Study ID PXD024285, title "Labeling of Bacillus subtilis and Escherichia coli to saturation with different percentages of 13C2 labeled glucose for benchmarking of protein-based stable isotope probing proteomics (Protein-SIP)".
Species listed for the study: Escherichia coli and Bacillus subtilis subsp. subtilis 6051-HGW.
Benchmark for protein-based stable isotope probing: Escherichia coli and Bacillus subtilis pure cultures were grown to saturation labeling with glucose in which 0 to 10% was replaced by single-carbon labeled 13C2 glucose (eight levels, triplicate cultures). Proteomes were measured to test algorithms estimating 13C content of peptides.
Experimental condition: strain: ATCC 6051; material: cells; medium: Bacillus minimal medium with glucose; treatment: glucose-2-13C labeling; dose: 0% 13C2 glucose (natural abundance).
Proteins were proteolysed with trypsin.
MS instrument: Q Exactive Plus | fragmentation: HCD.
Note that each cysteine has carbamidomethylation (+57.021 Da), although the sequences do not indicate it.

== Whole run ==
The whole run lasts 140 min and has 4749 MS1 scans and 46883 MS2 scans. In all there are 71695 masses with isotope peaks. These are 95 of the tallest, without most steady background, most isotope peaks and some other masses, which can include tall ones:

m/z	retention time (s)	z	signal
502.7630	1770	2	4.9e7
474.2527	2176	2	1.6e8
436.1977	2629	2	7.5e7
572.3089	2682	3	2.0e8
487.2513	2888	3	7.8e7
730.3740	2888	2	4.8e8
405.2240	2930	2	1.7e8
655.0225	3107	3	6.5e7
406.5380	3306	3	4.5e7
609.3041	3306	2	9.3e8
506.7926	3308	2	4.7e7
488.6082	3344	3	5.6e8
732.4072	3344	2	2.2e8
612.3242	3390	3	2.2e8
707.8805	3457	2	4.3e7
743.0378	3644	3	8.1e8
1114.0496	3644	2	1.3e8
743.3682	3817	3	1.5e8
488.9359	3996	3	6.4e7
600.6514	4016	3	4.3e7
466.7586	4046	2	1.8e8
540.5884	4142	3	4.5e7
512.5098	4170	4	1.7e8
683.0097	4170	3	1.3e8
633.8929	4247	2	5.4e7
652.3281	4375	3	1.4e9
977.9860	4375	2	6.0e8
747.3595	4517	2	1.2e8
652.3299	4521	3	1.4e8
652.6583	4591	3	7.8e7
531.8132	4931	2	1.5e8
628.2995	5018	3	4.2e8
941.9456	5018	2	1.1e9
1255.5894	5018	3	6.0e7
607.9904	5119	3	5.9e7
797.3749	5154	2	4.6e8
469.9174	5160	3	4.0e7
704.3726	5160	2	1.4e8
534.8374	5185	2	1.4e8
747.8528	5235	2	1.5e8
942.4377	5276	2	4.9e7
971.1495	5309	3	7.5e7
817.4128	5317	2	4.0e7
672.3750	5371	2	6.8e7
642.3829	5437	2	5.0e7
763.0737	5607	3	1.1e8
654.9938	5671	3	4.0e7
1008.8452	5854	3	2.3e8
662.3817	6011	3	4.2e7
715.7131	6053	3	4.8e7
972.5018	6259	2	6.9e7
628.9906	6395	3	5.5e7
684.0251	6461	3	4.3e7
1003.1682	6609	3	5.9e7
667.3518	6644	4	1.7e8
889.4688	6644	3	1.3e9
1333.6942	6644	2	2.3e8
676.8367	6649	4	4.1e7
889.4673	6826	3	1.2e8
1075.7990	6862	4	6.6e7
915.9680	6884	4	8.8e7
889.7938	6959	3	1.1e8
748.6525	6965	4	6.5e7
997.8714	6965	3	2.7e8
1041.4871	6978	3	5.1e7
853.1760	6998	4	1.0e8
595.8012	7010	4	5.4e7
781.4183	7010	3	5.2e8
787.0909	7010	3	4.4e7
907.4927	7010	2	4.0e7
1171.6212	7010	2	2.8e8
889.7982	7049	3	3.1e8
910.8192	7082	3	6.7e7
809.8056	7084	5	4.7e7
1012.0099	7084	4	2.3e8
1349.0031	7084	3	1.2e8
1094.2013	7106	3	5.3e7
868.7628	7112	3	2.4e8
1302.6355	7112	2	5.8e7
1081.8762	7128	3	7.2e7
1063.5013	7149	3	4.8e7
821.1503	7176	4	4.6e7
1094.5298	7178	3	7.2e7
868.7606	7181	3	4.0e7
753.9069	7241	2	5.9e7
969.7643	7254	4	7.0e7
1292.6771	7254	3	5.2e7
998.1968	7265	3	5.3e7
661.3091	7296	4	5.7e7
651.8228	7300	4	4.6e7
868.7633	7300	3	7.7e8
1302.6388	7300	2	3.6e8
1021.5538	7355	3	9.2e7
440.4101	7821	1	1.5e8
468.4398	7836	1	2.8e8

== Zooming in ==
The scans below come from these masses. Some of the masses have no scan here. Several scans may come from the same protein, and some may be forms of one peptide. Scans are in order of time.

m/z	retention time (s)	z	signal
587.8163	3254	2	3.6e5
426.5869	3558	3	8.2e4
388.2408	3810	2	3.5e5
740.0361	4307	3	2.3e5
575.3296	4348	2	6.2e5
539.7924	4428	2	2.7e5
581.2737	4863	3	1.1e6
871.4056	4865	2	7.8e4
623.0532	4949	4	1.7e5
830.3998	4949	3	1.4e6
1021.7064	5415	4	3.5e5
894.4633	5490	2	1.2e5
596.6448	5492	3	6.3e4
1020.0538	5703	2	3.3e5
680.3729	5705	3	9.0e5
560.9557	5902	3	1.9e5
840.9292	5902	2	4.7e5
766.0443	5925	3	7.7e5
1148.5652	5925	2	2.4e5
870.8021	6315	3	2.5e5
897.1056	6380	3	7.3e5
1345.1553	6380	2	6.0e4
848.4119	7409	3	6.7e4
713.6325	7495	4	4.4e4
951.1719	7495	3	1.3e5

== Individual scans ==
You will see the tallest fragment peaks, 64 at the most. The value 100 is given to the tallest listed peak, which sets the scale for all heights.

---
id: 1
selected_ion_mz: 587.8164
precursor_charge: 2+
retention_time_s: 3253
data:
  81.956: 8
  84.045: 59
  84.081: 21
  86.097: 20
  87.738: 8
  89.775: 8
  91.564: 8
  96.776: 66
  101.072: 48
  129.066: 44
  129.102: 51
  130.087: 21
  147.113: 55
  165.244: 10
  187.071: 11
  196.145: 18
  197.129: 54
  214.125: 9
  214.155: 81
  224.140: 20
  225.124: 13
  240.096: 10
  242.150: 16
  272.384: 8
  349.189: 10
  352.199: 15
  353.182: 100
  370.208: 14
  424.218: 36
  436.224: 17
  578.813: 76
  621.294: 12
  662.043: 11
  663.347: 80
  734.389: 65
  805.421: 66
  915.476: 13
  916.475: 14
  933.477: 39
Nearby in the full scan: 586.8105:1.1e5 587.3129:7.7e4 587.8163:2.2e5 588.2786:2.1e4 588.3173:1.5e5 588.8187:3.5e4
Top candidate: QLQAAGGISAMK
Est. probability: 0.99
Source protein: Cell division protein FtsZ (ftsZ, P17865)
Annotated peaks: 84.045 imm Q-NH3, 84.081 imm K-NH3, 86.097 imm L/I, 101.072 a1, 129.066 internal AG, 129.102 y1-H2O, 130.087 y1-NH3, 147.113 y1, 214.155 a2, 224.140 b2-H2O, 225.124 b2-NH3, 242.150 b2, 349.189 y3, 352.199 b3-H2O, 353.182 b3-NH3, 370.208 b3, 424.218 b4-NH3, 436.224 y4, 578.813 precursor-H2O^2, 663.347 y7, 734.389 y8, 805.421 y9, 915.476 y10-H2O, 916.475 y10-H2O iso1, 933.477 y10

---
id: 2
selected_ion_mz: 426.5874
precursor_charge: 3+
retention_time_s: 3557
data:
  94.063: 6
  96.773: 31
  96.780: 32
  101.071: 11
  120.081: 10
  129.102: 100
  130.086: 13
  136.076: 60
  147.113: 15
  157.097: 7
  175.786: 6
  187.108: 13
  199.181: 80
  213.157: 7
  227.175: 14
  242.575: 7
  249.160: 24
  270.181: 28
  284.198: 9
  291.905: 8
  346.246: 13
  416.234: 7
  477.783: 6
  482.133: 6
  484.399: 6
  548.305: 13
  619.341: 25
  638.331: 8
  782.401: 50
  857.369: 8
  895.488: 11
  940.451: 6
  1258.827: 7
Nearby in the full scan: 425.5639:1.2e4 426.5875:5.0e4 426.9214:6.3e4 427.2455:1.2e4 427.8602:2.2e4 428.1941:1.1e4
Top candidate: LLGVIYASDAKK
Est. probability: 0.99
Source protein: Glycine betaine transport ATP-binding protein OpuAA (opuAA, P46920)
Annotated peaks: 129.102 y1-H2O, 130.086 y1-NH3, 136.076 imm Y, 147.113 y1, 157.097 internal GV, 199.181 a2, 227.175 b2, 270.181 internal LGV, 284.198 b3, 346.246 y3, 548.305 y5, 619.341 y6, 782.401 y7, 895.488 y8

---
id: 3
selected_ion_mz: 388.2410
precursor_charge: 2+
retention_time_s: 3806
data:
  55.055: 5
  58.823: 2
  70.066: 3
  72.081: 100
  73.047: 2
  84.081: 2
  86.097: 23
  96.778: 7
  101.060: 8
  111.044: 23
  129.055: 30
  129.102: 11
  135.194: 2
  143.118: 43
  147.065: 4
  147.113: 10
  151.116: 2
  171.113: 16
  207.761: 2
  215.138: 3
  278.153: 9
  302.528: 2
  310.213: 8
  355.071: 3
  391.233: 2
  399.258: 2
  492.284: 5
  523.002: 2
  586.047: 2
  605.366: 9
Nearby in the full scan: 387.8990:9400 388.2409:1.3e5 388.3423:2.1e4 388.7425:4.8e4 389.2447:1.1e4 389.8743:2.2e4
Top candidate: VALTLMK
Est. probability: 0.98
Source protein: Glycine betaine transport ATP-binding protein OpuAA (opuAA, P46920)
Annotated peaks: 72.081 imm V, 84.081 imm K-NH3, 86.097 imm L/I, 129.102 y1-H2O, 143.118 a2, 147.113 y1, 171.113 b2, 215.138 internal LT, 278.153 y2, 391.233 y3, 399.258 internal ALTL, 492.284 y4, 605.366 y5

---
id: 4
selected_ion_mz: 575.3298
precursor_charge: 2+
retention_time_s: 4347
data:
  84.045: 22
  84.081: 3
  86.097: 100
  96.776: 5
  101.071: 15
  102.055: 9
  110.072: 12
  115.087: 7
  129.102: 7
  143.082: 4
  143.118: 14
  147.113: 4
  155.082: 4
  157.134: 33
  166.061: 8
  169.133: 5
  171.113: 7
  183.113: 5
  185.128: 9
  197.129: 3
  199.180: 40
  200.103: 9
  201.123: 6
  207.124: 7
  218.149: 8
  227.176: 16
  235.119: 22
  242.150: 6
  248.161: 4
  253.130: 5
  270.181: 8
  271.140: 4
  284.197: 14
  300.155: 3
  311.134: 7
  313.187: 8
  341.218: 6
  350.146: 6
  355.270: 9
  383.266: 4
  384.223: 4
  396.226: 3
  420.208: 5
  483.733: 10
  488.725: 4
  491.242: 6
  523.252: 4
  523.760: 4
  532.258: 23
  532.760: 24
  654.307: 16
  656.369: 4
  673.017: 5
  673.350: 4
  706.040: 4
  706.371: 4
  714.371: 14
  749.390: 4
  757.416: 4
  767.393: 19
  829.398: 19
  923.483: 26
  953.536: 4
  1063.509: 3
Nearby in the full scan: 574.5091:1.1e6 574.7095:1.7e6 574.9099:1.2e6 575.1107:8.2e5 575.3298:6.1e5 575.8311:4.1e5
Relative to scan 2, the neutral mass is about 128.10 Da lighter. The peaks in common include scan 2's b2, b3 and y1. Moved by the same mass: that scan's y3 to 218.149 (y2 here), y5 to 420.208 (y4 here), y6 to 491.242 (y5 here), y7 to 654.307 (y6 here), y8 to 767.393 (y7 here).
Top candidate: LLGVIYASDAK
Est. probability: 0.99
Source protein: Glycine betaine transport ATP-binding protein OpuAA (opuAA, P46920)
Annotated peaks: 84.081 imm K-NH3, 86.097 imm L/I, 129.102 y1-H2O, 147.113 y1, 199.180 a2, 201.123 y2-NH3, 218.149 y2, 227.176 b2, 270.181 internal LGV, 284.197 b3, 355.270 a4, 383.266 b4, 420.208 y4, 491.242 y5, 654.307 y6, 749.390 y7-H2O, 767.393 y7, 923.483 y9

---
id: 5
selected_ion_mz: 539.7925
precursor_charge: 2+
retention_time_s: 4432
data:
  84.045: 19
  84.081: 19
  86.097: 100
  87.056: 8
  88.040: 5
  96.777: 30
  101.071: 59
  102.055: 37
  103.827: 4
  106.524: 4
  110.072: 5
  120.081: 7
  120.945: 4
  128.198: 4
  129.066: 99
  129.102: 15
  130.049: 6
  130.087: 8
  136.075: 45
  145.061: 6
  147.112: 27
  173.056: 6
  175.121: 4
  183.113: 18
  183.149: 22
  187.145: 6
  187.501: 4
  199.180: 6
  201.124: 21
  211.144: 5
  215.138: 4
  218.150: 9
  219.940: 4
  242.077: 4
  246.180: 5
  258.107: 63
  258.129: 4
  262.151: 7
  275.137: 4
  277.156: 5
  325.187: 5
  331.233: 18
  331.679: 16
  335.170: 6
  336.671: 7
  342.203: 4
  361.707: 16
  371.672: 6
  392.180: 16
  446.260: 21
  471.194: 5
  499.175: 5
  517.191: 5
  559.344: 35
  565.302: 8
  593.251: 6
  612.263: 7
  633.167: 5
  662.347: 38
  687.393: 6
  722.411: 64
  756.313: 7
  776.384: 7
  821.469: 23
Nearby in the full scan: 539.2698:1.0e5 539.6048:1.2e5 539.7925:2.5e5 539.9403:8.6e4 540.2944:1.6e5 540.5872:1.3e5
Top candidate: GAEVYLDLAK
Est. probability: 0.99
Source protein: Sporulation initiation inhibitor protein Soj (soj, P37522)
Annotated peaks: 84.045 imm E-H2O, 84.081 imm K-NH3, 86.097 imm L/I, 88.040 imm D, 101.071 a2, 102.055 imm E, 129.066 b2, 129.102 y1-H2O, 130.087 y1-NH3, 136.075 imm Y, 147.112 y1, 201.124 y2-NH3, 218.150 y2, 258.107 b3, 277.156 internal YL, 331.233 y3, 342.203 internal LDL, 361.707 y6^2, 392.180 internal EVY, 446.260 y4, 559.344 y5, 722.411 y6, 821.469 y7

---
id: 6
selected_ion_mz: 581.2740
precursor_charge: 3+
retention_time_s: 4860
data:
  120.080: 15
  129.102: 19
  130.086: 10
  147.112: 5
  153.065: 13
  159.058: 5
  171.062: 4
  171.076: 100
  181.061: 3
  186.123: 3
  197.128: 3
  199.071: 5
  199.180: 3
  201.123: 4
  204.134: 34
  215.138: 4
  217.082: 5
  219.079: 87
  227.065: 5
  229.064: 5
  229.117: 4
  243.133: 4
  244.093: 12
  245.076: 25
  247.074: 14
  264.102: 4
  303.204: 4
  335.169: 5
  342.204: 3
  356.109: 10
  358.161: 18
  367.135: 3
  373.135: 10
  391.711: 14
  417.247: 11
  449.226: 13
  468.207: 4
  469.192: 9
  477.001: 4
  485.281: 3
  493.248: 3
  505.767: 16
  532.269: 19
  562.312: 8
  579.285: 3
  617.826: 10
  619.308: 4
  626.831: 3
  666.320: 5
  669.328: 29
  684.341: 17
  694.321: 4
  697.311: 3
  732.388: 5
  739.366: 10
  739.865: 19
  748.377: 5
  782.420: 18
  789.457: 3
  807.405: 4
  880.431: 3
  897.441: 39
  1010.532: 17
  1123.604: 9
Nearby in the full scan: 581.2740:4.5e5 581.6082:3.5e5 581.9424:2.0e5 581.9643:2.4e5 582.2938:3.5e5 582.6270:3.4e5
Top candidate: DMQDELLDLHDNVGK
Est. probability: 0.99
Source protein: Glycine betaine transport ATP-binding protein OpuAA (opuAA, P46920)
Annotated peaks: 129.102 y1-H2O, 130.086 y1-NH3, 147.112 y1, 186.123 y2-H2O, 201.123 internal LD-CO, 204.134 y2, 215.138 internal EL-CO, 217.082 internal DE-CO, 219.079 a2, 227.065 internal DE-H2O, 229.064 b2-H2O, 229.117 internal LD, 243.133 internal EL, 244.093 internal QD, 245.076 internal DE, 247.074 b2, 303.204 y3, 335.169 y6^2, 342.204 internal LLD, 358.161 internal DEL, 367.135 internal HDN, 373.135 internal QDE, 391.711 y7^2, 417.247 y4, 449.226 y8^2, 505.767 y9^2, 532.269 y5, 562.312 y10^2, 617.826 y11-H2O^2, 626.831 y11^2, 669.328 y6, 684.341 y12^2, 739.366 y13-H2O^2, 739.865 y13-NH3^2, 748.377 y13^2, 782.420 y7, 880.431 y8-NH3, 897.441 y8, 1010.532 y9, 1123.604 y10

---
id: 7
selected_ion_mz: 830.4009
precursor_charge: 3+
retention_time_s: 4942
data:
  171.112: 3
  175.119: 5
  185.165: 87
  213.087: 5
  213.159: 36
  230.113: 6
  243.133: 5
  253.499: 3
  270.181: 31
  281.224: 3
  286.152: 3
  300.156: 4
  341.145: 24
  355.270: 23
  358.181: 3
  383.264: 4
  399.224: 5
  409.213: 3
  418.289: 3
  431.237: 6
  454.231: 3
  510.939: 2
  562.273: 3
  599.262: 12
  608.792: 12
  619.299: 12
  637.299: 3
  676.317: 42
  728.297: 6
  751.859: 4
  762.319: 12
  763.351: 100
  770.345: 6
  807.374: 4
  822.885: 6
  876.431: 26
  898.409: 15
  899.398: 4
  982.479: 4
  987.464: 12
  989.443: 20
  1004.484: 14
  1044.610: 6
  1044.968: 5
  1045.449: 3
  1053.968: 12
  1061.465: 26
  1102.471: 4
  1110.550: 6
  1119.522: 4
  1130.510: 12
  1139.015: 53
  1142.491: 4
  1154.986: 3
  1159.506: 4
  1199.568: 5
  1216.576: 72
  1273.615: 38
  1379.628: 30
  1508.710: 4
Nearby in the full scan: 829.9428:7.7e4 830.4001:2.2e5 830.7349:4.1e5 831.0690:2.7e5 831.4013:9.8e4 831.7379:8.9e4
Top candidate: LVGLEGFEHQYPDQLSGGMQQR
Est. probability: 0.99
Source protein: Glycine betaine transport ATP-binding protein OpuAA (opuAA, P46920)
Annotated peaks: 171.112 internal GL, 175.119 y1, 185.165 a2, 213.087 internal PD, 213.159 b2, 243.133 internal LE, 270.181 b3, 286.152 y2-NH3, 300.156 internal GLE, 341.145 internal PDQ, 355.270 a4, 383.264 b4, 399.224 internal VGLE, 431.237 y3, 454.231 internal PDQL, 562.273 y4, 608.792 y11^2, 619.299 y5, 676.317 y6, 763.351 y7, 807.374 b14^2, 822.885 y14^2, 876.431 y8, 987.464 y9-NH3, 989.443 y17^2, 1004.484 y9, 1044.968 y18-H2O^2, 1045.449 y18-NH3^2, 1053.968 y18^2, 1110.550 b10, 1119.522 y10, 1130.510 y20-NH3^2, 1139.015 y20^2, 1199.568 y11-NH3, 1216.576 y11, 1273.615 b11, 1379.628 y12

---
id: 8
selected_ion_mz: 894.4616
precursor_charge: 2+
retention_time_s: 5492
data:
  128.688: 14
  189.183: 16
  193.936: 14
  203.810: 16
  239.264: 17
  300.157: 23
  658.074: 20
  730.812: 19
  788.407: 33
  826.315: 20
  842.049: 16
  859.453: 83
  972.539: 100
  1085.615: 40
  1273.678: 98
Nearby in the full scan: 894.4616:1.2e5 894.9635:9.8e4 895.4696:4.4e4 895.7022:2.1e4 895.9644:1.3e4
Top candidate: GELSQGMILAGEADGVLK
Est. probability: 0.90
Source protein: Methionine--tRNA ligase (metG, P37465)
Annotated peaks: 300.157 b3, 788.407 y8, 859.453 y9, 972.539 y10, 1085.615 y11, 1273.678 y13

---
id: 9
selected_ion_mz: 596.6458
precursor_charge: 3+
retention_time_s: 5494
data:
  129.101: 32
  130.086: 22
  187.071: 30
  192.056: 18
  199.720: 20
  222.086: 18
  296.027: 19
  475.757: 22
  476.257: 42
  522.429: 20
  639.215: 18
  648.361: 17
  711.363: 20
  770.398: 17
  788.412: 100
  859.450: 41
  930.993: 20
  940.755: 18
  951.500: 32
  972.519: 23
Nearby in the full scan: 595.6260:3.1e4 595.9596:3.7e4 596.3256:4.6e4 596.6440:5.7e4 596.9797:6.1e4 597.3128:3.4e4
Same neutral mass as scan 8, at another charge and at about the same time. Recurring here: scan 8's y8, y9 and y10.
Top candidate: GELSQGMILAGEADGVLK
Est. probability: 0.60
Source protein: Methionine--tRNA ligase (metG, P37465), if the peptide is right
Annotated peaks: 129.101 y1-H2O, 130.086 y1-NH3, 187.071 b2, 770.398 y8-H2O, 788.412 y8, 859.450 y9, 972.519 y10

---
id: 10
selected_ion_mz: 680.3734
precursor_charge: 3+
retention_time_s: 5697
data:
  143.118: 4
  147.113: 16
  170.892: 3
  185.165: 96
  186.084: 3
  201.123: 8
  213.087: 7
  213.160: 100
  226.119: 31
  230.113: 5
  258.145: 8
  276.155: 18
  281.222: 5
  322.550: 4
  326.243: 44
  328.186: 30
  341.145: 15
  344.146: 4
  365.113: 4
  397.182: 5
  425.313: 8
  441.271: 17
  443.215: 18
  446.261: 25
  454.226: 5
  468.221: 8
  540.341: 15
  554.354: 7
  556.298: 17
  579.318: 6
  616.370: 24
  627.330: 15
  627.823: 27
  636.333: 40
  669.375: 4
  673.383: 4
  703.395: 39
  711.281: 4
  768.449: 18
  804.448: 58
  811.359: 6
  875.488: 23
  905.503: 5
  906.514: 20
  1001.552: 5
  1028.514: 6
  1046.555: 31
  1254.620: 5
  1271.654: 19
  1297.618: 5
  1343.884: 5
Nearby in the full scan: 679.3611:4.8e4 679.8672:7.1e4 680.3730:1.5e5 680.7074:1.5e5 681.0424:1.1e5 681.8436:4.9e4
Top candidate: VLLVDIDPQGNATSGLGIEK
Est. probability: 0.99
Source protein: Sporulation initiation inhibitor protein Soj (soj, P37522)
Annotated peaks: 147.113 y1, 185.165 a2, 213.087 internal DP, 213.160 b2, 226.119 internal PQ, 258.145 y2-H2O, 276.155 y2, 326.243 b3, 328.186 internal LVD, 341.145 internal DPQ, 344.146 internal DID, 397.182 internal PQGN, 425.313 b4, 441.271 internal LLVD, 443.215 internal VDID, 446.261 y4, 454.226 internal IDPQ, 468.221 internal PQGNA, 540.341 b5, 616.370 y6, 627.330 y13-H2O^2, 627.823 y13-NH3^2, 636.333 y13^2, 703.395 y7, 768.449 b7, 804.448 y8, 875.488 y9, 1046.555 y11, 1254.620 y13-NH3, 1271.654 y13

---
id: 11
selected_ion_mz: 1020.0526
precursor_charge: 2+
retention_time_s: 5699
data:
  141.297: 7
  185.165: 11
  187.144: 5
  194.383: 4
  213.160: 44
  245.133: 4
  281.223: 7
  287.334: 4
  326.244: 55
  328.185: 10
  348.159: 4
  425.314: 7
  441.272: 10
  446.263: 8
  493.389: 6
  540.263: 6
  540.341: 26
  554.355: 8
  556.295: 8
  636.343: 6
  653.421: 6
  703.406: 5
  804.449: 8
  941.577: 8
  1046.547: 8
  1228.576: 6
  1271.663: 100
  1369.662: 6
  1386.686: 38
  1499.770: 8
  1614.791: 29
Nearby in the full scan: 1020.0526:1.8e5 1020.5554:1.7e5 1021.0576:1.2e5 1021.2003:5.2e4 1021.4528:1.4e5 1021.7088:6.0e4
Same neutral mass as scan 10, in a different charge state and at about the same time. The peaks in common include that scan's b4, b5, y4, y7, y8, y11, y13 and y13^2.
Top candidate: VLLVDIDPQGNATSGLGIEK
Est. probability: 0.99
Source protein: Sporulation initiation inhibitor protein Soj (soj, P37522)
Annotated peaks: 185.165 a2, 213.160 b2, 326.244 b3, 328.185 internal LVD, 425.314 b4, 441.272 internal LLVD, 446.263 y4, 540.341 b5, 636.343 y13^2, 653.421 b6, 703.406 y7, 804.449 y8, 1046.547 y11, 1271.663 y13, 1369.662 y14-NH3, 1386.686 y14, 1499.770 y15, 1614.791 y16

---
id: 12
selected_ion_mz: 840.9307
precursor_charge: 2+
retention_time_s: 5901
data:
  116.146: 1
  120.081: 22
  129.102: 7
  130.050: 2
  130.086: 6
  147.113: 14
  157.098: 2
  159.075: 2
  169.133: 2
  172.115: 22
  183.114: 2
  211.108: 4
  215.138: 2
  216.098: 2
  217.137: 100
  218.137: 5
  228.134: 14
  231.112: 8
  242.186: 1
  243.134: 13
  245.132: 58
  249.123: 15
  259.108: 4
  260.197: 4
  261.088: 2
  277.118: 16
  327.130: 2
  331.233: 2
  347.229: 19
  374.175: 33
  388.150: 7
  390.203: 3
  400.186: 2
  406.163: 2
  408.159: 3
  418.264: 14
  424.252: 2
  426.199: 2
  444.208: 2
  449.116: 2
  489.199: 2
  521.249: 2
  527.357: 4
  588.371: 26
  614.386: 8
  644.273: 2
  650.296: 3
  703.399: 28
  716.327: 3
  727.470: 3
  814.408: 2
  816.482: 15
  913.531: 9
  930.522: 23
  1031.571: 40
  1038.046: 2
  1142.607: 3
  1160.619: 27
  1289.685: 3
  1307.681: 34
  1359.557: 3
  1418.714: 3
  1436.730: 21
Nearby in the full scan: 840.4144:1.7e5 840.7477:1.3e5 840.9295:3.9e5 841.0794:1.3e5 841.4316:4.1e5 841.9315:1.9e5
Top candidate: MLEFETNIDGLASIK
Est. probability: 0.99
Source protein: Cell division protein FtsZ (ftsZ, P17865)
Annotated peaks: 120.081 imm F, 129.102 y1-H2O, 130.086 y1-NH3, 147.113 y1, 159.075 internal AS, 215.138 internal LE-CO, 216.098 internal TN, 217.137 a2, 242.186 y2-H2O, 243.134 internal LE, 245.132 b2, 249.123 internal EF-CO, 259.108 internal EF-H2O, 260.197 y2, 277.118 internal EF, 347.229 y3, 374.175 b3, 388.150 internal EFE-H2O, 390.203 internal LEF, 400.186 internal NIDG, 406.163 internal EFE, 418.264 y4, 444.208 internal TNID, 521.249 b4, 588.371 y6, 703.399 y7, 816.482 y8, 930.522 y9, 1031.571 y10, 1142.607 y11-H2O, 1160.619 y11, 1289.685 y12-H2O, 1307.681 y12, 1418.714 y13-H2O, 1436.730 y13
Probable second peptide in the scan: VGAQNMHFEESGAFTGEISPVALK, charge 3, m/z 840.41; its peaks: 157.098 b2, 228.134 b3, 331.233 y3, 527.357 y5, 614.386 y6, 727.470 y7, 913.531 y9

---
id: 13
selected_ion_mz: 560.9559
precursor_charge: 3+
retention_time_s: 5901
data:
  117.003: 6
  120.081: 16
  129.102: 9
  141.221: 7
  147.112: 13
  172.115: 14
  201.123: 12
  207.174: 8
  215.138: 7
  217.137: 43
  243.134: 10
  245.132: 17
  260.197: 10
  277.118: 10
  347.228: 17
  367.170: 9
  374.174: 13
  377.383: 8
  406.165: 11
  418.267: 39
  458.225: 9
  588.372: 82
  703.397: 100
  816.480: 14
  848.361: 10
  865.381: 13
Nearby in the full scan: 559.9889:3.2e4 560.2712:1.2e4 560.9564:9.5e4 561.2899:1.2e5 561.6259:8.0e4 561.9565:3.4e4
Same neutral mass as scan 12, at another charge and at about the same time. Shared peaks include scan 12's b3, y1, y2, y3, y4, y6, y7 and y8.
Top candidate: MLEFETNIDGLASIK
Est. probability: 0.99
Source protein: Cell division protein FtsZ (ftsZ, P17865)
Annotated peaks: 120.081 imm F, 129.102 y1-H2O, 147.112 y1, 201.123 y4-NH3^2, 215.138 internal LE-CO, 217.137 a2, 243.134 internal LE, 245.132 b2, 260.197 y2, 277.118 internal EF, 347.228 y3, 374.174 b3, 418.267 y4, 458.225 internal ETNI, 588.372 y6, 703.397 y7, 816.480 y8, 848.361 b7-NH3, 865.381 b7

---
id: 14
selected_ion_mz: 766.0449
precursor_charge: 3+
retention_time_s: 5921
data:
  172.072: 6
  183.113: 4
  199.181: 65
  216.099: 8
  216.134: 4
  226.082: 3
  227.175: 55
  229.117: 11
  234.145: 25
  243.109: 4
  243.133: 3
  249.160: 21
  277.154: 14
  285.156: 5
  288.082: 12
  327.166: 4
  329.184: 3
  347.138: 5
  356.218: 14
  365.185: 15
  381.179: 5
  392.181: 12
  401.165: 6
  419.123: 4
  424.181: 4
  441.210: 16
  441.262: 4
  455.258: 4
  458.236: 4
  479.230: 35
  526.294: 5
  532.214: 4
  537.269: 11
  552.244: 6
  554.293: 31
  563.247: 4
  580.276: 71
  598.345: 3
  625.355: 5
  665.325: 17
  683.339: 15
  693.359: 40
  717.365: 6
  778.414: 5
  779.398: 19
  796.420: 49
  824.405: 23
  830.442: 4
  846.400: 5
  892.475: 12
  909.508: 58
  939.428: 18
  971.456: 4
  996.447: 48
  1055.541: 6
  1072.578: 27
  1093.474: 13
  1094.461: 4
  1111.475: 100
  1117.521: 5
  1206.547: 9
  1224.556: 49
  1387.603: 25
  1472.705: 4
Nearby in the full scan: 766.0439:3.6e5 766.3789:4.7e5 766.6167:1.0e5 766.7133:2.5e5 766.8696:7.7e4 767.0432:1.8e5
Top candidate: LIEPTAGNIYIDGDMITNMSK
Est. probability: 0.99
Source protein: Glycine betaine transport ATP-binding protein OpuAA (opuAA, P46920)
Annotated peaks: 172.072 internal GN, 199.181 a2, 216.099 internal TN, 216.134 y2-H2O, 227.175 b2, 229.117 internal ID, 234.145 y2, 243.109 internal AGN, 243.133 internal IE, 249.160 internal IY-CO, 277.154 internal IY, 285.156 internal GNI, 288.082 internal DGD, 327.166 internal PTAG, 329.184 internal ITN, 347.138 internal TNM, 356.218 b3, 365.185 y3, 392.181 internal YID, 401.165 internal IDGD, 419.123 internal DGDM, 441.210 internal PTAGN, 479.230 y4, 554.293 internal PTAGNI, 563.247 y5-NH3, 580.276 y5, 625.355 b6, 693.359 y6, 778.414 b8-H2O, 779.398 b8-NH3, 796.420 b8, 824.405 y7, 892.475 b9-NH3, 909.508 b9, 939.428 y8, 996.447 y9, 1055.541 b10-NH3, 1093.474 y10-H2O, 1111.475 y10, 1206.547 y11-H2O, 1224.556 y11

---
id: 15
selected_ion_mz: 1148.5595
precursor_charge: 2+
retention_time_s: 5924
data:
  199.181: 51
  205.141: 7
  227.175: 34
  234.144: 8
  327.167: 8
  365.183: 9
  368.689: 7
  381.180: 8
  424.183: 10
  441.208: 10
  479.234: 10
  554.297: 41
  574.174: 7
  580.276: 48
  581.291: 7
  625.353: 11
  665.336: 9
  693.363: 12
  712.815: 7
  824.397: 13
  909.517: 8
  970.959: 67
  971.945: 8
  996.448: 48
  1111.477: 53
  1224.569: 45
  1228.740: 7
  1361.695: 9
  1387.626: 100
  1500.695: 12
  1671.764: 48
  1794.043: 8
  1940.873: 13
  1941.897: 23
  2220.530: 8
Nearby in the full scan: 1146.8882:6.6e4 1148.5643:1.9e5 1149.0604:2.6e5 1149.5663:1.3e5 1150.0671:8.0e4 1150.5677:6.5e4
Same neutral mass as scan 14, in a different charge state and at about the same time. Shared peaks include scan 14's y3, y4, y5, y6, y7, y9, y10 and y11.
Top candidate: LIEPTAGNIYIDGDMITNMSK
Est. probability: 0.99
Source protein: Glycine betaine transport ATP-binding protein OpuAA (opuAA, P46920)
Annotated peaks: 199.181 a2, 227.175 b2, 234.144 y2, 327.167 internal PTAG, 365.183 y3, 441.208 internal PTAGN, 479.234 y4, 554.297 internal PTAGNI, 580.276 y5, 625.353 b6, 693.363 y6, 824.397 y7, 909.517 b9, 970.959 y18^2, 996.448 y9, 1111.477 y10, 1224.569 y11, 1387.626 y12, 1500.695 y13, 1671.764 y15, 1940.873 y18

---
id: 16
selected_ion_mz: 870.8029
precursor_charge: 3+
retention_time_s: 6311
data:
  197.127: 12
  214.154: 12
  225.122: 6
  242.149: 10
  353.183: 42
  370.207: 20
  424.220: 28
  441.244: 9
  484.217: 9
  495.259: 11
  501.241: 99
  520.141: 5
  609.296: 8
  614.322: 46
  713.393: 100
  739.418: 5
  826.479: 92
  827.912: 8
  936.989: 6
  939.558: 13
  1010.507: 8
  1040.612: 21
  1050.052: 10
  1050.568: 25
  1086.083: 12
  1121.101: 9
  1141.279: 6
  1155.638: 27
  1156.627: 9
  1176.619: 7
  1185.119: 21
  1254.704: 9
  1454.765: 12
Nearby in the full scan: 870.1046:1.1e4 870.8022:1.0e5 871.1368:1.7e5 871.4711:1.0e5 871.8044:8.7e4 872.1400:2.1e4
Top candidate: QLQAAGGISAMKEAVDTLIVIPNDR
Est. probability: 0.99
Source protein: Cell division protein FtsZ (ftsZ, P17865)
Annotated peaks: 214.154 a2, 225.122 b2-NH3, 242.149 b2, 353.183 b3-NH3, 370.207 b3, 424.220 b4-NH3, 441.244 b4, 484.217 y4-NH3, 495.259 b5-NH3, 501.241 y4, 609.296 b7-NH3, 614.322 y5, 713.393 y6, 739.418 b8, 826.479 y7, 827.912 b17-NH3^2, 939.558 y8, 1010.507 b11-H2O, 1040.612 y9, 1050.052 y20^2, 1121.101 y22^2, 1155.638 y10, 1156.627 b12, 1176.619 y23-NH3^2, 1185.119 y23^2, 1254.704 y11, 1454.765 y13

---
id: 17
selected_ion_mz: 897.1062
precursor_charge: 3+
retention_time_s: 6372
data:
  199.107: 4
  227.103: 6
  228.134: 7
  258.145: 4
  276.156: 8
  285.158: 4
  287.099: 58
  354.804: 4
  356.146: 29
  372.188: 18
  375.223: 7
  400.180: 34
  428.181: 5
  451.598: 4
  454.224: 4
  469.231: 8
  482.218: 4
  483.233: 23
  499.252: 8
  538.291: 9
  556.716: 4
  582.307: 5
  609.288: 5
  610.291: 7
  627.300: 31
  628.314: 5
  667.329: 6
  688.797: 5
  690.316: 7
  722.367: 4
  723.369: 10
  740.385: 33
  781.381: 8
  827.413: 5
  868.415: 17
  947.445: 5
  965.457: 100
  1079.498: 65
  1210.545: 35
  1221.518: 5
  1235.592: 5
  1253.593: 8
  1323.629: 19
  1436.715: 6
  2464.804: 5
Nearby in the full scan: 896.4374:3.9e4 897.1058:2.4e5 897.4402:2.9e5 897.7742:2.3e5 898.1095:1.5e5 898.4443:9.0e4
Top candidate: DGNIVQIGTPEEILMNPSNEYVEK
Est. probability: 0.99
Source protein: Glycine betaine transport ATP-binding protein OpuAA (opuAA, P46920)
Annotated peaks: 199.107 internal TP, 227.103 internal PE, 228.134 internal NI, 258.145 y2-H2O, 276.156 y2, 285.158 internal GNI, 287.099 b3, 356.146 internal PEE, 372.188 a4, 375.223 y3, 400.180 b4, 428.181 internal PSNE, 469.231 internal PEEI, 482.218 b5-NH3, 483.233 y8^2, 499.252 b5, 538.291 y4, 609.288 b6-H2O, 610.291 b6-NH3, 627.300 b6, 667.329 y5, 723.369 b7-NH3, 740.385 b7, 781.381 y6, 868.415 y7, 947.445 y8-H2O, 965.457 y8, 1079.498 y9, 1210.545 y10, 1235.592 b12-H2O, 1253.593 b12, 1323.629 y11, 1436.715 y12

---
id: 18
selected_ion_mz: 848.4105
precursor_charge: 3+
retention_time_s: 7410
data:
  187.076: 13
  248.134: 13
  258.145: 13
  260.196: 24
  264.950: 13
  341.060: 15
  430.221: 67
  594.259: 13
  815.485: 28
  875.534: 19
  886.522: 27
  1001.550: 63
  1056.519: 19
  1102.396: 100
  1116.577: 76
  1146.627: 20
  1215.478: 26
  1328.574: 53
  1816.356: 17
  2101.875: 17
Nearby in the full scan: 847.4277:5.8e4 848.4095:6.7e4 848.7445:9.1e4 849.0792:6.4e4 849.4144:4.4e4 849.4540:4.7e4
Top candidate: ADVEQCVYDILVDDADVIDIIK and a sodium ion in place of a proton (+21.982 Da), position not fixed by the fragments
Est. probability: 0.40
Source protein: Sporulation initiation inhibitor protein Soj (soj, P37522), if the peptide is right
Annotated peaks: 260.196 y2, 815.485 y7, 886.522 y8, 1001.550 y9, 1102.396 b9, 1116.577 y10, 1215.478 b10, 1328.574 b11

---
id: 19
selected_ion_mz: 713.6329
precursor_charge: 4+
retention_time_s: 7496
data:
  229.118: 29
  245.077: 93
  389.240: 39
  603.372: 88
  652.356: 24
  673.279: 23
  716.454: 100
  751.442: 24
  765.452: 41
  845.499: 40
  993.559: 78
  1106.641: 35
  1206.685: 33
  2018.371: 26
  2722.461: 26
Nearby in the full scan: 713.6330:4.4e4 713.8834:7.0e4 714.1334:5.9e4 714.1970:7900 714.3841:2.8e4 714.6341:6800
Top candidate: IPLEQLAVELVIDEADEEELTILEK
Est. probability: 0.90
Source protein: Uncharacterized HTH-type transcriptional regulator YdhC (ydhC, O05494)
Annotated peaks: 229.118 internal VE, 245.077 internal DE, 389.240 y3, 603.372 y5, 716.454 y6, 765.452 b7, 845.499 y7, 993.559 b9, 1106.641 b10

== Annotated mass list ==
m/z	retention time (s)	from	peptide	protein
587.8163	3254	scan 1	QLQAAGGISAMK	ftsZ
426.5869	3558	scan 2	LLGVIYASDAKK	opuAA
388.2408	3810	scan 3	VALTLMK	opuAA
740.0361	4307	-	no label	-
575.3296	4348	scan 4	LLGVIYASDAK	opuAA
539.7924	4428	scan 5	GAEVYLDLAK	soj
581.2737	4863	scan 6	DMQDELLDLHDNVGK	opuAA
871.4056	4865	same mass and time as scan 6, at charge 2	DMQDELLDLHDNVGK	opuAA
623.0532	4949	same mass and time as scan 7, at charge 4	LVGLEGFEHQYPDQLSGGMQQR	opuAA
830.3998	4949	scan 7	LVGLEGFEHQYPDQLSGGMQQR	opuAA
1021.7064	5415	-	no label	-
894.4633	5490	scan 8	GELSQGMILAGEADGVLK	metG
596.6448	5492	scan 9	GELSQGMILAGEADGVLK (uncertain)	metG, if the peptide is right
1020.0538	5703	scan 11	VLLVDIDPQGNATSGLGIEK	soj
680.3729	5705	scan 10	VLLVDIDPQGNATSGLGIEK	soj
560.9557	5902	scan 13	MLEFETNIDGLASIK	ftsZ
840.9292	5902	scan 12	MLEFETNIDGLASIK	ftsZ
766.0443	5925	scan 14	LIEPTAGNIYIDGDMITNMSK	opuAA
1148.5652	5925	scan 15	LIEPTAGNIYIDGDMITNMSK	opuAA
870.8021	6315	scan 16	QLQAAGGISAMKEAVDTLIVIPNDR	ftsZ
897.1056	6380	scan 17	DGNIVQIGTPEEILMNPSNEYVEK	opuAA
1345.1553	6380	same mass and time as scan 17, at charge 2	DGNIVQIGTPEEILMNPSNEYVEK	opuAA
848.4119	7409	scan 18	ADVEQCVYDILVDDADVIDIIK + a sodium ion in place of a proton (+21.982 Da) (site open) (only a guess)	soj, if the peptide is right
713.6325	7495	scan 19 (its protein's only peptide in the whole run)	IPLEQLAVELVIDEADEEELTILEK	ydhC (rests on one peptide)
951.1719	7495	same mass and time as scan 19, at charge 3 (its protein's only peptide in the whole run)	IPLEQLAVELVIDEADEEELTILEK	ydhC (rests on one peptide)

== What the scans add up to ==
- Scans 1, 12, 13 and 16: 3 peptides of Cell division protein FtsZ (ftsZ, P17865). These scans cover residues 1-15 and 144-168 of its 382 residues.
- Scans 2, 3, 4, 6, 7, 14, 15 and 17: 7 peptides of Glycine betaine transport ATP-binding protein OpuAA (opuAA, P46920). These scans cover residues 82-102, 156-177, 207-221, 245-268, 299-305 and 321-332 of its 418 residues.
- Scans 5, 10 and 11: 2 peptides of Sporulation initiation inhibitor protein Soj (soj, P37522). These scans cover residues 34-53 and 238-247 of its 253 residues. Scan 18 may belong here too.